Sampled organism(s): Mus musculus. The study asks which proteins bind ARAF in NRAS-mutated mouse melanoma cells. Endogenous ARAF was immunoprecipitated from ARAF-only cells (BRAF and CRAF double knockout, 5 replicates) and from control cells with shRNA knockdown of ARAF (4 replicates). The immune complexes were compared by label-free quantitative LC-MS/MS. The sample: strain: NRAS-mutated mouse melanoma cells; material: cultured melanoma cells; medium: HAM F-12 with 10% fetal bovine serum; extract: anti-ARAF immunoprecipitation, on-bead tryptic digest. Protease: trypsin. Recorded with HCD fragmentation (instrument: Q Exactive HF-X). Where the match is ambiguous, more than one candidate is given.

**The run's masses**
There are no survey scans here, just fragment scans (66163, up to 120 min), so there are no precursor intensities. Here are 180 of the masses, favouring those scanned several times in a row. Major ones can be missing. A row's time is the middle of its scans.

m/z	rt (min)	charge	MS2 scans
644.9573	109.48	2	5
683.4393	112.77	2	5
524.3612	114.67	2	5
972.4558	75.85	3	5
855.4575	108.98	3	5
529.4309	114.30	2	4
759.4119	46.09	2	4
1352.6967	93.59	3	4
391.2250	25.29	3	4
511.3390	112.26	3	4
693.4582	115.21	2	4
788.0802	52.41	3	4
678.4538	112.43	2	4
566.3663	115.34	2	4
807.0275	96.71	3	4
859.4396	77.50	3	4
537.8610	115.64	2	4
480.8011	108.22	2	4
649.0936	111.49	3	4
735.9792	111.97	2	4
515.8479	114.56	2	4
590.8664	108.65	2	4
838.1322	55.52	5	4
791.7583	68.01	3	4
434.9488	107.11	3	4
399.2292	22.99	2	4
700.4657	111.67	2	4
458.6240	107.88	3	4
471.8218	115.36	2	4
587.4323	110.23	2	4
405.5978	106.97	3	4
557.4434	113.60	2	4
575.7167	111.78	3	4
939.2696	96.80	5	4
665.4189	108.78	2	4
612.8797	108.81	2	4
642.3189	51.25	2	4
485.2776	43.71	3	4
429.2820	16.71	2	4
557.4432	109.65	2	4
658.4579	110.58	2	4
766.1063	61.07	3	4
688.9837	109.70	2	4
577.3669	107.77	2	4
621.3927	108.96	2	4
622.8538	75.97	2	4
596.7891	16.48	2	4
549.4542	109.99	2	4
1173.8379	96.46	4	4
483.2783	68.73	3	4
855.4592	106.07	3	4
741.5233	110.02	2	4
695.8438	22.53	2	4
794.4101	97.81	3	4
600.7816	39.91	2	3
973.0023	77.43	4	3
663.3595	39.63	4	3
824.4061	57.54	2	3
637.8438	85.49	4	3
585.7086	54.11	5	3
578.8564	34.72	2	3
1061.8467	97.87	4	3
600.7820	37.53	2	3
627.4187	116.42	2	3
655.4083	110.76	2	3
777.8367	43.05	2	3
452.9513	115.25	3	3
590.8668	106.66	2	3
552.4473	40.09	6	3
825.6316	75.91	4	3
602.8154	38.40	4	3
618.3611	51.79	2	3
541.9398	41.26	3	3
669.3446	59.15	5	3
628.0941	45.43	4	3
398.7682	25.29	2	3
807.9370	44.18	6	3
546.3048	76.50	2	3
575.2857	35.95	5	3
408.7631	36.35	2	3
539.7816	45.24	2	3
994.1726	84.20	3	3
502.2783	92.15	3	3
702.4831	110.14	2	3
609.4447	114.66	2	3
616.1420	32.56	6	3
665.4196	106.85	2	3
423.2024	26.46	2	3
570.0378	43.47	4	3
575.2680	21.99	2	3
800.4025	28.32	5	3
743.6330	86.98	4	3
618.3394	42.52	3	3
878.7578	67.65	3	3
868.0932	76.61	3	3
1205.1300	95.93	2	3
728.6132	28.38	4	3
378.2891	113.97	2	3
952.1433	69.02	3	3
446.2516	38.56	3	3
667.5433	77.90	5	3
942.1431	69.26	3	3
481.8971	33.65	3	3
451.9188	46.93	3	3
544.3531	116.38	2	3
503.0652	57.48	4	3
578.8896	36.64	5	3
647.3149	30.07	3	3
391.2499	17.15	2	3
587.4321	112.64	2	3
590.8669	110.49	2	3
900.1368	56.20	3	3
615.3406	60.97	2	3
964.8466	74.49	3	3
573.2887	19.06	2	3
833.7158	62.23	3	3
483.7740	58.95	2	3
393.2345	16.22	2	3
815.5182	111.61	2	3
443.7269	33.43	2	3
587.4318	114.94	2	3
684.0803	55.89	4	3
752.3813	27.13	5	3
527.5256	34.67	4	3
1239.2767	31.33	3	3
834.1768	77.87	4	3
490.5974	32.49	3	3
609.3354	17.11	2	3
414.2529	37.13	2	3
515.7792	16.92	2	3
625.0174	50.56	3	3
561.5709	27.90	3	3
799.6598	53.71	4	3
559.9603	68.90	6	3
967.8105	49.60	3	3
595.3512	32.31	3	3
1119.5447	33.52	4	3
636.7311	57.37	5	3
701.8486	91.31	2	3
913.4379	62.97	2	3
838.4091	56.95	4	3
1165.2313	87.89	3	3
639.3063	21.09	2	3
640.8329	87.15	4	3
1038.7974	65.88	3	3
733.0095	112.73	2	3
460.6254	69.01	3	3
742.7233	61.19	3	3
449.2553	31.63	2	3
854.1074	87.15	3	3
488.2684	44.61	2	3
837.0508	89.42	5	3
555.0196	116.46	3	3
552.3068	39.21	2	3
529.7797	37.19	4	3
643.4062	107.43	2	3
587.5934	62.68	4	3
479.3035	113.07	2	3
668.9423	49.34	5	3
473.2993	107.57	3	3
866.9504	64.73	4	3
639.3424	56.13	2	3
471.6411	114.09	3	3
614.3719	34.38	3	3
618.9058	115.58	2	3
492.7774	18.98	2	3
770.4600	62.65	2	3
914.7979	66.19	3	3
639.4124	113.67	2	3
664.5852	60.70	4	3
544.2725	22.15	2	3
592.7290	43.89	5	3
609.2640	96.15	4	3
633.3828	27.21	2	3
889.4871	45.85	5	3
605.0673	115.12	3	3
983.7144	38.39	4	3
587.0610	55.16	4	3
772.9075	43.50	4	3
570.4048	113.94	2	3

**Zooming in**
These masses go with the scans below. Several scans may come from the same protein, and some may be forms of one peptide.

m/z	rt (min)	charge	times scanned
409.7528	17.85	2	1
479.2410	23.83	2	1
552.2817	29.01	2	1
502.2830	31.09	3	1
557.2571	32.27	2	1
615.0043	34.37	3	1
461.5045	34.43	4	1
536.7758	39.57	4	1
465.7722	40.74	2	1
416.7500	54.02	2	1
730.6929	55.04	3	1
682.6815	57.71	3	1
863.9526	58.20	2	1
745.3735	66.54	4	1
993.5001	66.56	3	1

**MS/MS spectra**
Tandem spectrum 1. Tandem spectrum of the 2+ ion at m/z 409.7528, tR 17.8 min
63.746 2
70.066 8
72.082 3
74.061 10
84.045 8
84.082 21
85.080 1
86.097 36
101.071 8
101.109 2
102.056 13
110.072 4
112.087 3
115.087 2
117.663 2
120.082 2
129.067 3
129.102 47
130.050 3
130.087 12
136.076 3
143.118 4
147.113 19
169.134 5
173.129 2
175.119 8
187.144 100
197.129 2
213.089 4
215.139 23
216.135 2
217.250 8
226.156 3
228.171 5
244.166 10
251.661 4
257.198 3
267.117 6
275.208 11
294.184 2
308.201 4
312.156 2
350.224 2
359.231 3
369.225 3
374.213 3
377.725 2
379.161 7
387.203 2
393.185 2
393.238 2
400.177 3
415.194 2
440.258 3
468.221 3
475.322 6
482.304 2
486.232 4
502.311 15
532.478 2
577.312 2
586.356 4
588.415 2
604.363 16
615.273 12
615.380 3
Peaks accounted for: 147.113 [y1+], 275.208 [y2+], 475.322 [y4+], 604.363 [y5+], 359.231 [y6++], 215.139 [b2+], 129.102 [y1-H2O+], 130.087 [y1-NH3+], 257.198 [y2-H2O+], 586.356 [y5-H2O+], 350.224 [y6-H2O++], 197.129 [b2-H2O+], 74.061 [a1+], 187.144 [a2+], 228.171 [int. VK], 72.082 [imm(V)], 84.045 [imm(E-H2O)], 84.082 [imm(K-NH3)], 86.097 [imm(L/I)], 101.109 [imm(K)], 102.056 [imm(E)]
Peptide: TLETVKK, probability 0.85
Source protein: Roquin-2 (Rc3h2, P0C090)
Another precursor seems to contribute: EREAELGARAK/3 at m/z 410.56, with 415.194 [b3+], 486.232 [b4+], 502.311 [y5+], 615.273 [b5+]

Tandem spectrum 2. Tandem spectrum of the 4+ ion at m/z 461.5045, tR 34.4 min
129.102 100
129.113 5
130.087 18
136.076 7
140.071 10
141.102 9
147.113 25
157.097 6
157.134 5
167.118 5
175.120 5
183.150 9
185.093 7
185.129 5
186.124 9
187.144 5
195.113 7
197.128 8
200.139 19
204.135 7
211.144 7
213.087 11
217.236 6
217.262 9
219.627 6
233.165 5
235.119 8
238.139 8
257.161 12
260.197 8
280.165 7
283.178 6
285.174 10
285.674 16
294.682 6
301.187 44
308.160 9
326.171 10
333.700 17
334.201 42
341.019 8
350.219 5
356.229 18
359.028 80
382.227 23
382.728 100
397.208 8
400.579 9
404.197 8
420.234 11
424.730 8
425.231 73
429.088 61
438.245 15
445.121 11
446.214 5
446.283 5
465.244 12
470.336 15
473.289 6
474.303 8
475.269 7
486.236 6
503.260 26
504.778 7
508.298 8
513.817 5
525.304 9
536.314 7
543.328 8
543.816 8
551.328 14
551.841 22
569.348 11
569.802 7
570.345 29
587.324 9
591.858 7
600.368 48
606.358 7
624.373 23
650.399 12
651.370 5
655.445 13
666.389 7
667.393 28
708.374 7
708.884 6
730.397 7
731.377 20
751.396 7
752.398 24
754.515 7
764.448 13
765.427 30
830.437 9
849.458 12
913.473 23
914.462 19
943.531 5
Peaks accounted for: 147.113 [y1+], 508.298 [y8++], 543.816 [y9++], 587.324 [y10++], 651.370 [y11++], 708.374 [y12++], 157.097 [b2+], 130.087 [y1-NH3+], 129.102 [a2+], 200.139 [a3+], 129.113 [imm(R)]
Peptide: GVASLNQSALSRPMQRK, probability 0.90
Source protein: Roquin-2 (Rc3h2, P0C090)
Another precursor seems to contribute: KQM[Oxidation]VIDVLHPGK/3 at m/z 460.93, with 204.135 [y2+], 257.161 [b2+], 301.187 [y3+], 404.197 [b3+], 438.245 [y4+], 551.328 [y5+], 650.399 [y6+], 731.377 [b6+], 765.427 [y7+], 943.531 [b8+]

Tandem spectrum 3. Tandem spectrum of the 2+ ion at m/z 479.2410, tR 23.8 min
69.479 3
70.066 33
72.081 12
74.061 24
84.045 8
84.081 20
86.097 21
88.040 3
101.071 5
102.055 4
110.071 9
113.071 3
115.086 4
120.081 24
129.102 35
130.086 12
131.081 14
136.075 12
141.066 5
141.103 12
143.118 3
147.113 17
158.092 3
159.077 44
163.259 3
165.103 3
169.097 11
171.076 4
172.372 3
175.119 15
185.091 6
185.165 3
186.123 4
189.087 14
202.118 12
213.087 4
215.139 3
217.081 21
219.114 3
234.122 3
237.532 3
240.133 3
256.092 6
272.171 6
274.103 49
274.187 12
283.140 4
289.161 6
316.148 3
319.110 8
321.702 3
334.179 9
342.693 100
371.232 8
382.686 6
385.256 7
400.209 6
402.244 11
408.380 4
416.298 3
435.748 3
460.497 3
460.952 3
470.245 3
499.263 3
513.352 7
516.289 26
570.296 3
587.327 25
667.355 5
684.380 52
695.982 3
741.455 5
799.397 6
Peaks accounted for: 175.119 [y1+], 289.161 [y2+], 402.244 [y3+], 516.289 [y4+], 587.327 [y5+], 684.380 [y6+], 342.693 [y6++], 400.209 [y7++], 159.077 [b2+], 274.103 [b3+], 158.092 [y1-NH3+], 499.263 [y4-NH3+], 570.296 [y5-NH3+], 667.355 [y6-NH3+], 334.179 [y6-NH3++], 141.066 [b2-H2O+], 256.092 [b3-H2O+], 74.061 [a1+], 131.081 [a2+], 141.103 [int. PA-CO], 169.097 [int. PA], 185.091 [int. DP-CO], 213.087 [int. DP], 283.140 [int. PAN], 70.066 [imm(P)], 86.097 [imm(L/I)], 88.040 [imm(D)]
Peptide: TGDPANLNR, probability 0.99
Source protein: Roquin-2 (Rc3h2, P0C090) (or a close relative)

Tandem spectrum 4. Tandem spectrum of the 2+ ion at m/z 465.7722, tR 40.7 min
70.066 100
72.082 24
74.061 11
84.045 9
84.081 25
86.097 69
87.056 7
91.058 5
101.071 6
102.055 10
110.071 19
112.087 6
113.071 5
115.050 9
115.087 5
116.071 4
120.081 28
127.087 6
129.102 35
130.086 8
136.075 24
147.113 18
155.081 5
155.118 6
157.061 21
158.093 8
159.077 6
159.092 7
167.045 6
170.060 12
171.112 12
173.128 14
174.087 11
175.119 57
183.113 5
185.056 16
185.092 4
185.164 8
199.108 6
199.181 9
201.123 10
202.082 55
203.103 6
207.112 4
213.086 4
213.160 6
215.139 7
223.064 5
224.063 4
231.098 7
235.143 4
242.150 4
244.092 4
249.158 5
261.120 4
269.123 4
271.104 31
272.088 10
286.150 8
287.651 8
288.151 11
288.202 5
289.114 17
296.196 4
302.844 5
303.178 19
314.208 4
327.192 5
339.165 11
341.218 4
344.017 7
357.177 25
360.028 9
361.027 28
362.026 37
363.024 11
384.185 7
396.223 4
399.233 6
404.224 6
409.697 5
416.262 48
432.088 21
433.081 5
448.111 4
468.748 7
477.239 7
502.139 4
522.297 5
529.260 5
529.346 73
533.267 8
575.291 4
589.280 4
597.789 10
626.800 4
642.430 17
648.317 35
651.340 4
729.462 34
Peaks accounted for: 175.119 [y1+], 303.178 [y2+], 416.262 [y3+], 529.346 [y4+], 642.430 [y5+], 729.462 [y6+], 202.082 [b2+], 289.114 [b3+], 158.093 [y1-NH3+], 286.150 [y2-NH3+], 399.233 [y3-NH3+], 185.056 [b2-NH3+], 271.104 [b3-H2O+], 272.088 [b3-NH3+], 384.185 [b4-H2O+], 174.087 [a2+], 261.120 [a3+], 296.196 [int. SLL-H2O], 314.208 [int. SLL], 84.045 [imm(Q-NH3)], 86.097 [imm(L/I)], 87.056 [imm(N)], 101.071 [imm(Q)], 112.087 [imm(R-NH3)]
Peptide: SNSLLLQR, probability 0.99
Source protein: Roquin-2 (Rc3h2, P0C090)

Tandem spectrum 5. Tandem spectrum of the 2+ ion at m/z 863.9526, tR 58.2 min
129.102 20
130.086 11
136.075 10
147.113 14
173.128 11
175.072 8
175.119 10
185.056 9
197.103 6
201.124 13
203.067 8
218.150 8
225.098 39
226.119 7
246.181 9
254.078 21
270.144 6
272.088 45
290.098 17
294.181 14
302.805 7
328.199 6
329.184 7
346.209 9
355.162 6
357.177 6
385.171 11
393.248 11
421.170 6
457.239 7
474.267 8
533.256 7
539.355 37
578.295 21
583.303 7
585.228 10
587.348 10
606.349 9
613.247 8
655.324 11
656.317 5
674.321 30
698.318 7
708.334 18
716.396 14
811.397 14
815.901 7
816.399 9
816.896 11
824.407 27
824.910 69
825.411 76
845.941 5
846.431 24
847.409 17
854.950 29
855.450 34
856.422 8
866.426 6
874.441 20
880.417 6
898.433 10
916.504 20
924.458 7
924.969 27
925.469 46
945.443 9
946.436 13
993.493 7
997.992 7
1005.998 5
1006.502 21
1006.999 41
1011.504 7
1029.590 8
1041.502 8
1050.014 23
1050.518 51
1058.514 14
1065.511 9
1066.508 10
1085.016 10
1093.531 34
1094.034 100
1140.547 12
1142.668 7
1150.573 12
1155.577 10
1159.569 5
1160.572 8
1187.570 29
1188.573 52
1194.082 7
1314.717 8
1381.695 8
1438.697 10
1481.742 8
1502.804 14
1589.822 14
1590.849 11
Peaks accounted for: 147.113 [y1+], 218.150 [y2+], 346.209 [y3+], 474.267 [y4+], 587.348 [y5+], 716.396 [y6+], 916.504 [y8+], 1029.590 [y9+], 1142.668 [y10+], 1314.717 [y12+], 1502.804 [y14+], 1589.822 [y15+], 225.098 [b2+], 585.228 [b6+], 698.318 [b7+], 811.397 [b8+], 898.433 [b9+], 1011.504 [b10+], 1140.547 [b11+], 1381.695 [b13+], 129.102 [y1-H2O+], 130.086 [y1-NH3+], 201.124 [y2-NH3+], 328.199 [y3-H2O+], 329.184 [y3-NH3+], 457.239 [y4-NH3+], 880.417 [b9-H2O+], 993.493 [b10-H2O+], 197.103 [a2+], 854.950 [precursor-H2O++], 855.450 [precursor-NH3++]
Peptide: HSSTGDLLSIELQQAK, probability 0.99
Source protein: Roquin-2 (Rc3h2, P0C090)

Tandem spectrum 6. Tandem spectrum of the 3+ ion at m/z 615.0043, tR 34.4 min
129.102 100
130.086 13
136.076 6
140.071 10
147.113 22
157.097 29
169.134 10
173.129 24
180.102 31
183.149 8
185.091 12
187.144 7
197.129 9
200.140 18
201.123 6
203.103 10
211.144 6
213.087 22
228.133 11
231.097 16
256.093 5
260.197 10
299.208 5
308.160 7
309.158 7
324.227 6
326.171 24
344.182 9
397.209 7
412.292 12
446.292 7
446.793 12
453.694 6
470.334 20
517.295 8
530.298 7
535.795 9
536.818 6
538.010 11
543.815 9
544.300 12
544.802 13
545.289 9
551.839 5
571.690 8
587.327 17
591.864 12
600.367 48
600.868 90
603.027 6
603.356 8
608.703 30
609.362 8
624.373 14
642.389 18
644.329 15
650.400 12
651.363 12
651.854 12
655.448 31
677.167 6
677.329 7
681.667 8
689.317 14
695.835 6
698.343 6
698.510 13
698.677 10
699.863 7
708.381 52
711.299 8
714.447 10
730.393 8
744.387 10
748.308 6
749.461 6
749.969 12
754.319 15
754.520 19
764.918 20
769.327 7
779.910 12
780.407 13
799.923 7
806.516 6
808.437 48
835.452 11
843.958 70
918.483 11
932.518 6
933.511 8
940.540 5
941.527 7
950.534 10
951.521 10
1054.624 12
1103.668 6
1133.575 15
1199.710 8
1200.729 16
Same neutral mass as scan 2, at another charge and at about the same time. Shared peaks include that scan's b2+, y1+, y9++, y10++, y11++ and y12++.
Peaks accounted for: 147.113 [y1+], 543.815 [y9++], 587.327 [y10++], 651.363 [y11++], 708.381 [y12++], 764.918 [y13++], 808.437 [y14++], 843.958 [y15++], 157.097 [b2+], 228.133 [b3+], 130.086 [y1-NH3+], 544.300 [y4-H2O+], 545.289 [y4-NH3+], 699.863 [y12-NH3++], 799.923 [y14-NH3++], 835.452 [y15-NH3++], 129.102 [a2+], 200.140 [a3+]
Peptide: GVASLNQSALSRPMQRK, probability 0.99
Source protein: Roquin-2 (Rc3h2, P0C090)
Another precursor seems to contribute: ETLAKVPPNHVGKPLLK/3 at m/z 614.37, with 231.097 [b2+], 260.197 [y2+], 344.182 [b3+], 470.334 [y4+], 655.448 [y6+], 754.520 [y7+], 950.534 [b9+]

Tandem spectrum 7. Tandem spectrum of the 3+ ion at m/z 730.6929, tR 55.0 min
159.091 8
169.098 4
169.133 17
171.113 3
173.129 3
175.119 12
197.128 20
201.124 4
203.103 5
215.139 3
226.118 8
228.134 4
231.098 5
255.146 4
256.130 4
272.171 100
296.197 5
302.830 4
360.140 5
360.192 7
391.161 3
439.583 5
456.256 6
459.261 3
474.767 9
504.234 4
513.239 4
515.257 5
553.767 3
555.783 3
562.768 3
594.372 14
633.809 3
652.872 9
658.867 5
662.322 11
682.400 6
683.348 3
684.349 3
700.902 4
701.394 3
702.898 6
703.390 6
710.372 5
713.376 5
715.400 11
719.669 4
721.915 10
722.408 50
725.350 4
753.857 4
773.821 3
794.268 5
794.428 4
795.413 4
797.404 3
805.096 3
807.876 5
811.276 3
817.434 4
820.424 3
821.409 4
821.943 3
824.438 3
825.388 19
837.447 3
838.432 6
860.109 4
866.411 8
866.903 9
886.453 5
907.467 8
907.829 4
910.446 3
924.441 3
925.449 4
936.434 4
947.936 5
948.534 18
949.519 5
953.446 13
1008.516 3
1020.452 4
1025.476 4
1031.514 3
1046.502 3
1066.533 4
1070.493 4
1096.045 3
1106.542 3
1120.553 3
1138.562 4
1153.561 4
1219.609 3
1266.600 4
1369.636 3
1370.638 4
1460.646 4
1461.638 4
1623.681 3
Peaks accounted for: 175.119 [y1+], 272.171 [y2+], 515.257 [y4+], 662.322 [y5+], 825.388 [y6+], 953.446 [y7+], 1066.533 [y8+], 1153.561 [y9+], 1369.636 [y11+], 753.857 [y12++], 866.411 [y14++], 947.936 [y15++], 197.128 [b2+], 296.197 [b3+], 459.261 [b4+], 562.768 [b10++], 683.348 [b12++], 255.146 [y2-NH3+], 553.767 [b10-H2O++], 1219.609 [b11-H2O+], 169.133 [a2+], 360.192 [int. PVY], 391.161 [int. FQD], 1370.638 [y11+ isotope]
Peptide: VPVYPQHSESIQYFQDPR, probability 0.99
Source protein: Roquin-2 (Rc3h2, P0C090)

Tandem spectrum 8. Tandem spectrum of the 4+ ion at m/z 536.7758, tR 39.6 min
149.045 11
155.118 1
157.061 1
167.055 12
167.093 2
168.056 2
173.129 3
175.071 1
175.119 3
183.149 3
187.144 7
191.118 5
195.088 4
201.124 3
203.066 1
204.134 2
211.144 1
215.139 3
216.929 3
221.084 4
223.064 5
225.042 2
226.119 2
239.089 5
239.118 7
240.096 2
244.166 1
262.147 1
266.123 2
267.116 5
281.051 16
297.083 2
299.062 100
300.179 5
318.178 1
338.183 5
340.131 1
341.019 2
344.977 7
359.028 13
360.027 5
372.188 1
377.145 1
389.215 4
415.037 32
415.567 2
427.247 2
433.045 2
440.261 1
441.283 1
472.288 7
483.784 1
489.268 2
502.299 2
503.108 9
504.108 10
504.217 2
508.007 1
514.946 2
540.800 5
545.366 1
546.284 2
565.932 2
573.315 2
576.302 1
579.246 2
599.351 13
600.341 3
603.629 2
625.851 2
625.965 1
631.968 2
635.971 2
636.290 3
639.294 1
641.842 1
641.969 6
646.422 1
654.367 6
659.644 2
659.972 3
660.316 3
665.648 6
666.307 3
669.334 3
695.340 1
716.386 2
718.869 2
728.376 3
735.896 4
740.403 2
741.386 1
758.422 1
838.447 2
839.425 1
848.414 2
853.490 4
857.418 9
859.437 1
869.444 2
Peaks accounted for: 204.134 [y2+], 318.178 [y3+], 389.215 [y4+], 502.299 [y5+], 599.351 [y6+], 300.179 [y6++], 838.447 [y15++], 239.118 [b2+], 338.183 [b3+], 579.246 [b10++], 372.188 [y4-NH3+], 869.444 [b15-H2O++]
Peptide: THVMSEDKNDFLKPIANGK, probability 0.90
Source protein: Roquin-2 (Rc3h2, P0C090)

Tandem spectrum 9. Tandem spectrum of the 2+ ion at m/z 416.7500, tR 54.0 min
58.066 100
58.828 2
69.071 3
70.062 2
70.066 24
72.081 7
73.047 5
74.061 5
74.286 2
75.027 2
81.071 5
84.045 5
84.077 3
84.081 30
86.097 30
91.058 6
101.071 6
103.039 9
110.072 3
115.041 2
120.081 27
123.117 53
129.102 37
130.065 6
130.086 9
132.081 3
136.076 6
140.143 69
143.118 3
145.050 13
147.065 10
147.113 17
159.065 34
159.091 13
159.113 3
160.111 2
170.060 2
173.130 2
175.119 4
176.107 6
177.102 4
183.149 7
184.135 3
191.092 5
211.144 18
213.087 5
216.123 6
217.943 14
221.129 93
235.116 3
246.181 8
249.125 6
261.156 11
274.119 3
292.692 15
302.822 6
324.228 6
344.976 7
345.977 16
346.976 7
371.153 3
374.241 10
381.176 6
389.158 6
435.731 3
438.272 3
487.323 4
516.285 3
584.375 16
Peaks accounted for: 147.113 [y1+], 261.156 [y2+], 374.241 [y3+], 487.323 [y4+], 584.375 [y5+], 292.692 [y5++], 249.125 [b2+], 129.102 [y1-H2O+], 130.086 [y1-NH3+], 74.061 [a1+], 221.129 [a2+], 324.228 [int. PLL], 438.272 [int. PLLN], 70.066 [imm(P)], 84.081 [imm(K-NH3)], 86.097 [imm(L/I)], 120.081 [imm(F)]
Peptide: TFPLLNK, probability 0.98
Source protein: Roquin-2 (Rc3h2, P0C090)

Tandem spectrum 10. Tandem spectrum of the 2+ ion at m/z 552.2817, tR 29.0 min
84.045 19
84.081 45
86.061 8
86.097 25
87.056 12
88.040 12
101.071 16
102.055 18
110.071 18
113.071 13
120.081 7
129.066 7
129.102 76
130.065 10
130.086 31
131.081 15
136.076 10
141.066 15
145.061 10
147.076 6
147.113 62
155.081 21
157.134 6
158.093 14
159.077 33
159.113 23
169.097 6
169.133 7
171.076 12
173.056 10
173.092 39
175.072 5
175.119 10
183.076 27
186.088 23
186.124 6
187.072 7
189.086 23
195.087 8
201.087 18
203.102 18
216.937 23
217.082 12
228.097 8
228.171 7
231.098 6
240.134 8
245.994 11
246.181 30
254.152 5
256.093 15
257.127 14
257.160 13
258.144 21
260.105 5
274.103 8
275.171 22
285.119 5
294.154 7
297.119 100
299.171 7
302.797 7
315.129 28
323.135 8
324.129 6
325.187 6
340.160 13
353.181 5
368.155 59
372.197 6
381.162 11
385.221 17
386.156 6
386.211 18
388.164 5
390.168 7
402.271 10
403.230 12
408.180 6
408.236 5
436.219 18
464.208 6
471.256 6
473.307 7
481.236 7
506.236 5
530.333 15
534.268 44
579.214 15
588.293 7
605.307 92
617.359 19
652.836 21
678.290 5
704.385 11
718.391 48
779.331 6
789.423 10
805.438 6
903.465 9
Peaks accounted for: 147.113 [y1+], 275.171 [y2+], 403.230 [y3+], 534.268 [y4+], 605.307 [y5+], 718.391 [y6+], 789.423 [y7+], 903.465 [y8+], 201.087 [b2+], 315.129 [b3+], 129.102 [y1-H2O+], 130.086 [y1-NH3+], 257.160 [y2-H2O+], 258.144 [y2-NH3+], 385.221 [y3-H2O+], 183.076 [b2-H2O+], 297.119 [b3-H2O+], 368.155 [b4-H2O+], 481.236 [b5-H2O+], 102.055 [a1+], 173.092 [a2+], 158.093 [int. AN-CO], 186.088 [int. AN], 260.105 [int. MQ], 299.171 [int. NAL], 388.164 [int. MQQ], 84.045 [imm(E-H2O)], 84.081 [imm(K-NH3)], 86.097 [imm(L/I)], 87.056 [imm(N)], 101.071 [imm(Q)]
Peptide: EANALAMQQK, probability 0.99
Source protein: Roquin-2 (Rc3h2, P0C090)

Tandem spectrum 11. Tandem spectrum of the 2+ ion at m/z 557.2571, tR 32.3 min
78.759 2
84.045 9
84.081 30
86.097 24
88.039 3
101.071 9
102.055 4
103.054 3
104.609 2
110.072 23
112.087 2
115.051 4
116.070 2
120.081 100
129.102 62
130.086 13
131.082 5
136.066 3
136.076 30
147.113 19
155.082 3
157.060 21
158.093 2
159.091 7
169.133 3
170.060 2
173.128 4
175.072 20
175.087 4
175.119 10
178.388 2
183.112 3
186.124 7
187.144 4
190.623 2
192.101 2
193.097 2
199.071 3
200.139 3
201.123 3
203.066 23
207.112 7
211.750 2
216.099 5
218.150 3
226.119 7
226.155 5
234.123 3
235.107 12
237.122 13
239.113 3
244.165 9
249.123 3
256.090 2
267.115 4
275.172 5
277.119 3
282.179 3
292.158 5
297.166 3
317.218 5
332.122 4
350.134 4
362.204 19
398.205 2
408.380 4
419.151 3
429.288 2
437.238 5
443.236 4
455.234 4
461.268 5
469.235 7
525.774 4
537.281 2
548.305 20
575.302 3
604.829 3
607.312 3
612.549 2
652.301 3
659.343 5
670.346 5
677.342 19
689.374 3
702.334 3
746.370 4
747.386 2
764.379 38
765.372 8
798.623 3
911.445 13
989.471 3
Peaks accounted for: 147.113 [y1+], 218.150 [y2+], 275.172 [y3+], 362.204 [y4+], 461.268 [y5+], 548.305 [y6+], 677.342 [y7+], 764.379 [y8+], 911.445 [y9+], 203.066 [b2+], 350.134 [b3+], 129.102 [y1-H2O+], 130.086 [y1-NH3+], 200.139 [y2-H2O+], 201.123 [y2-NH3+], 659.343 [y7-H2O+], 746.370 [y8-H2O+], 332.122 [b3-H2O+], 419.151 [b4-H2O+], 175.072 [a2+], 207.112 [int. FS-CO], 216.099 [int. SGA], 235.107 [int. FS], 84.045 [imm(E-H2O)], 84.081 [imm(K-NH3)], 88.039 [imm(D)], 102.055 [imm(E)], 120.081 [imm(F)]
Peptide: SDFSESVSGAK, probability 0.99
Source protein: Roquin-2 (Rc3h2, P0C090)

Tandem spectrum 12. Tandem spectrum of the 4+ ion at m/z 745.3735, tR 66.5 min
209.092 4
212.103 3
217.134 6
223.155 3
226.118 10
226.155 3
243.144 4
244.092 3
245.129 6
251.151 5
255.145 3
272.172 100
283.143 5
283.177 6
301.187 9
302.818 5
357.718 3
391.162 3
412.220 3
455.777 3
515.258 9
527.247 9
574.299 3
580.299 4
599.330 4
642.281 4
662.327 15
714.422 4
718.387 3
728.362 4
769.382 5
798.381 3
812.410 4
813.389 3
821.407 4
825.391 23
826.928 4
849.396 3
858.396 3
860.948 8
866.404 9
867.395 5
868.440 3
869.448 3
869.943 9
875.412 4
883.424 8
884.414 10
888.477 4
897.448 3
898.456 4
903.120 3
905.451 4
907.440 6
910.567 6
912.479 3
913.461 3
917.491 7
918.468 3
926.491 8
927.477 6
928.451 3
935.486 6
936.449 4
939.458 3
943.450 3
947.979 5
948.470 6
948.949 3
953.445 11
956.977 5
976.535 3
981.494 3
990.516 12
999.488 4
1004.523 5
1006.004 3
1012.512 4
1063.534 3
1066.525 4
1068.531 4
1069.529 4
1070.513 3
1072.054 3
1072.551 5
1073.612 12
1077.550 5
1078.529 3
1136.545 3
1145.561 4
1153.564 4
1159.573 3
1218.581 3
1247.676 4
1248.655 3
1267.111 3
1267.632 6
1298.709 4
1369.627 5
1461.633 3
Compared with scan 7, the neutral mass is about 788.41 Da heavier. Recurring here: that scan's y4+, y5+, y6+, y7+, y8+, y9+, y11+ and y14++. Shifted by that mass, divided by the ion's charge: scan 7's b4+ to 1247.676 (b11+ here), b10++ to 956.977 (b17++ here), b12++ to 1077.550 (b19++ here).
Peaks accounted for: 272.172 [y2+], 515.258 [y4+], 662.327 [y5+], 825.391 [y6+], 953.445 [y7+], 1066.525 [y8+], 1153.564 [y9+], 1369.627 [y11+], 866.404 [y14++], 935.486 [y23+++], 888.477 [b8+], 1247.676 [b11+], 913.461 [b16++], 956.977 [b17++], 1077.550 [b19++], 903.120 [b23+++], 255.145 [y2-NH3+], 1136.545 [y9-NH3+], 947.979 [b17-H2O++], 948.470 [b17-NH3++], 1004.523 [b18-H2O++], 1068.531 [b19-H2O++], 391.162 [int. FQD]
Peptide: SSPFLTRVPVYPQHSESIQYFQDPR, probability 0.90
Source protein: Roquin-2 (Rc3h2, P0C090)

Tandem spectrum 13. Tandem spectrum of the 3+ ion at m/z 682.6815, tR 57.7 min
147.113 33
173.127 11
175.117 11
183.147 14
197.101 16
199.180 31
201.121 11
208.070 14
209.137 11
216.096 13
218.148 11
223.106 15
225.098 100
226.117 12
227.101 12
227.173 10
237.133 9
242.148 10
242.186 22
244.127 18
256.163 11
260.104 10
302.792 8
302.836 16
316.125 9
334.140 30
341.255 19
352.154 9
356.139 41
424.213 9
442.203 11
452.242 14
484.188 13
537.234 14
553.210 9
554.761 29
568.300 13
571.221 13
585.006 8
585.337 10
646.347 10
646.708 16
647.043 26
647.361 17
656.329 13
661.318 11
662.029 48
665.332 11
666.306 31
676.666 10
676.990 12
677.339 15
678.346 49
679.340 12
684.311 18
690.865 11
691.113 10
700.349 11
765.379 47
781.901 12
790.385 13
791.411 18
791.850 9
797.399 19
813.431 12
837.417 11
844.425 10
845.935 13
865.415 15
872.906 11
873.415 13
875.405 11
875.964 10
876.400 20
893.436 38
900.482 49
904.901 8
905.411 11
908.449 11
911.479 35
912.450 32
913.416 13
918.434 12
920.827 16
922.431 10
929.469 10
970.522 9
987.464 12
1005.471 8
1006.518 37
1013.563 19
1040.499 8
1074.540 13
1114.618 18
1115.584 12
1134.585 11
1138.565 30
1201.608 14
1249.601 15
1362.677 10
Peaks accounted for: 147.113 [y1+], 218.148 [y2+], 452.242 [y4+], 678.346 [y6+], 765.379 [y7+], 893.436 [y8+], 1006.518 [y9+], 911.479 [y16++], 225.098 [b2+], 356.139 [b3+], 484.188 [b4+], 571.221 [b5+], 684.311 [b6+], 797.399 [b7+], 201.121 [y2-NH3+], 661.318 [y6-NH3+], 876.400 [y8-NH3+], 553.210 [b5-H2O+], 666.306 [b6-H2O+], 568.300 [b10-H2O++], 197.101 [a2+]
Peptide: SHMQSIIDKLQSPESFAK, probability 0.99
Source protein: Roquin-2 (Rc3h2, P0C090)

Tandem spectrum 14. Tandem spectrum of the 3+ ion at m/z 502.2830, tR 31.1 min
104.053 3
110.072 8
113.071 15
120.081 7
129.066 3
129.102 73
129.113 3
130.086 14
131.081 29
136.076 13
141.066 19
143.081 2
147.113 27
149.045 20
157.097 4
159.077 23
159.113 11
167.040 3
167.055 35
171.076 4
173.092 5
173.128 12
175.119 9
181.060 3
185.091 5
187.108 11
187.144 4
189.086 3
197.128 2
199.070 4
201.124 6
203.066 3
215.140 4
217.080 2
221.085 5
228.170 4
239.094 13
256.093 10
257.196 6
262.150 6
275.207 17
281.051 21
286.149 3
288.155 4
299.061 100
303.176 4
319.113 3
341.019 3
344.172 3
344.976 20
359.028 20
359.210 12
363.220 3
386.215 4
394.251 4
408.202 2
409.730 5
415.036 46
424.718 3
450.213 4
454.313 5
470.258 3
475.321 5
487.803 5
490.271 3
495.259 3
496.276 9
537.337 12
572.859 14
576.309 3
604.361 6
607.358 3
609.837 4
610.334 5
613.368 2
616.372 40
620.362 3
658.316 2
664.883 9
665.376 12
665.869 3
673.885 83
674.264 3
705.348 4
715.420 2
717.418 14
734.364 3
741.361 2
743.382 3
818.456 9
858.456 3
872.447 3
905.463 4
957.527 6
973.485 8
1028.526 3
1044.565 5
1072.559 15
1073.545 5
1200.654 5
Compared with scan 1, the neutral mass is about 686.34 Da heavier. Recurring here: that scan's y1+, y2+, y4+ and y5+.
Peaks accounted for: 147.113 [y1+], 275.207 [y2+], 475.321 [y4+], 604.361 [y5+], 487.803 [y8++], 537.337 [y9++], 572.859 [y10++], 616.372 [y11++], 673.885 [y12++], 159.077 [b2+], 344.172 [b7++], 129.102 [y1-H2O+], 130.086 [y1-NH3+], 257.196 [y2-H2O+], 664.883 [y12-H2O++], 665.376 [y12-NH3++], 141.066 [b2-H2O+], 256.093 [b3-H2O+], 131.081 [a2+], 496.276 [precursor-H2O+++], 129.113 [imm(R)]
Peptide: GTDSAVRTLETVKK, probability 0.99
Source protein: Roquin-2 (Rc3h2, P0C090)

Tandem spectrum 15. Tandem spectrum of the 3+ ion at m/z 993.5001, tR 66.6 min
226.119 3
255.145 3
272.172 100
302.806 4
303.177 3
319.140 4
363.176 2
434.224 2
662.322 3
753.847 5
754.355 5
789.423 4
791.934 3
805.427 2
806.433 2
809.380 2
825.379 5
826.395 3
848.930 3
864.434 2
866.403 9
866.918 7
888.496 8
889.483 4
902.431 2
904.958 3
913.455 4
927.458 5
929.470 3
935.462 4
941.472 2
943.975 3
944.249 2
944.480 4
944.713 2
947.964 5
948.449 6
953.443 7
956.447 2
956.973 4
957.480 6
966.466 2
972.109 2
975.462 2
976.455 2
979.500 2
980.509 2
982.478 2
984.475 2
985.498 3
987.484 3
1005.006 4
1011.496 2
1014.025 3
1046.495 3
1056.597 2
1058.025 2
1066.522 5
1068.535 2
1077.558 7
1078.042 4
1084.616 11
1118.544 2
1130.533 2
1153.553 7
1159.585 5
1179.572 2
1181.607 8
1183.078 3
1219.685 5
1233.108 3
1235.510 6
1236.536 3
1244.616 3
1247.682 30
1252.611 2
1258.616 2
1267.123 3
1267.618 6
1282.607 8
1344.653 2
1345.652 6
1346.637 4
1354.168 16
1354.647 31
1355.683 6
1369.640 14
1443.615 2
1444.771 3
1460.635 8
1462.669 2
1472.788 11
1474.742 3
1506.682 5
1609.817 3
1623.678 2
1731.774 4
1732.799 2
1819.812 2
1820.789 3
The same neutral mass as scan 12, in a different charge state and at about the same time. Shared peaks include scan 12's y2+, y5+, y6+, y7+, y8+, y9+, y11+ and y14++.
Peaks accounted for: 272.172 [y2+], 662.322 [y5+], 825.379 [y6+], 953.443 [y7+], 1066.522 [y8+], 1153.553 [y9+], 1282.607 [y10+], 1369.640 [y11+], 1506.682 [y12+], 753.847 [y12++], 866.403 [y14++], 789.423 [b7+], 888.496 [b8+], 1084.616 [b10+], 1247.682 [b11+], 1472.788 [b13+], 1609.817 [b14+], 805.427 [b14++], 848.930 [b15++], 913.455 [b16++], 956.973 [b17++], 1077.558 [b19++], 1354.168 [b23++], 255.145 [y2-NH3+], 809.380 [y13-NH3++], 904.958 [b16-NH3++], 947.964 [b17-H2O++], 948.449 [b17-NH3++], 1005.006 [b18-NH3++], 1068.535 [b19-H2O++], 1345.652 [b23-NH3++], 1219.685 [a11+], 987.484 [precursor-H2O+++], 226.119 [int. PQ], 363.176 [int. PQH], 754.355 [y12++ isotope], 957.480 [b17++ isotope]
Peptide: SSPFLTRVPVYPQHSESIQYFQDPR, probability 0.99
Source protein: Roquin-2 (Rc3h2, P0C090)

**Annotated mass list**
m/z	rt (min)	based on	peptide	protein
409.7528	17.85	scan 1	TLETVKK	Rc3h2
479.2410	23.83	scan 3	TGDPANLNR	Rc3h2 (or a close relative)
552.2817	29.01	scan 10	EANALAMQQK	Rc3h2
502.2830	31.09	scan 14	GTDSAVRTLETVKK	Rc3h2
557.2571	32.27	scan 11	SDFSESVSGAK	Rc3h2
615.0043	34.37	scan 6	GVASLNQSALSRPMQRK	Rc3h2
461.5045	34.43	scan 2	GVASLNQSALSRPMQRK	Rc3h2
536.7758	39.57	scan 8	THVMSEDKNDFLKPIANGK	Rc3h2
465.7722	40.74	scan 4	SNSLLLQR	Rc3h2
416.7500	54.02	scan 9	TFPLLNK	Rc3h2
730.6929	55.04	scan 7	VPVYPQHSESIQYFQDPR	Rc3h2
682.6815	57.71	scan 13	SHMQSIIDKLQSPESFAK	Rc3h2
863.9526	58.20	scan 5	HSSTGDLLSIELQQAK	Rc3h2
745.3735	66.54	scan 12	SSPFLTRVPVYPQHSESIQYFQDPR	Rc3h2
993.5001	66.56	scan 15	SSPFLTRVPVYPQHSESIQYFQDPR	Rc3h2

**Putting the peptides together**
- Scans 1, 2, 3, 4, 5, 6, 7, 8, 9, 10, 11, 12, 13, 14 and 15: 13 peptides of Roquin-2 (Rc3h2, P0C090). These scans cover residues 117-133, 312-329, 341-349, 456-462, 510-523, 578-602, 815-825, 979-1012 and 1165-1183 of its 1187 residues. 1 of the peptides could also come from a close relative.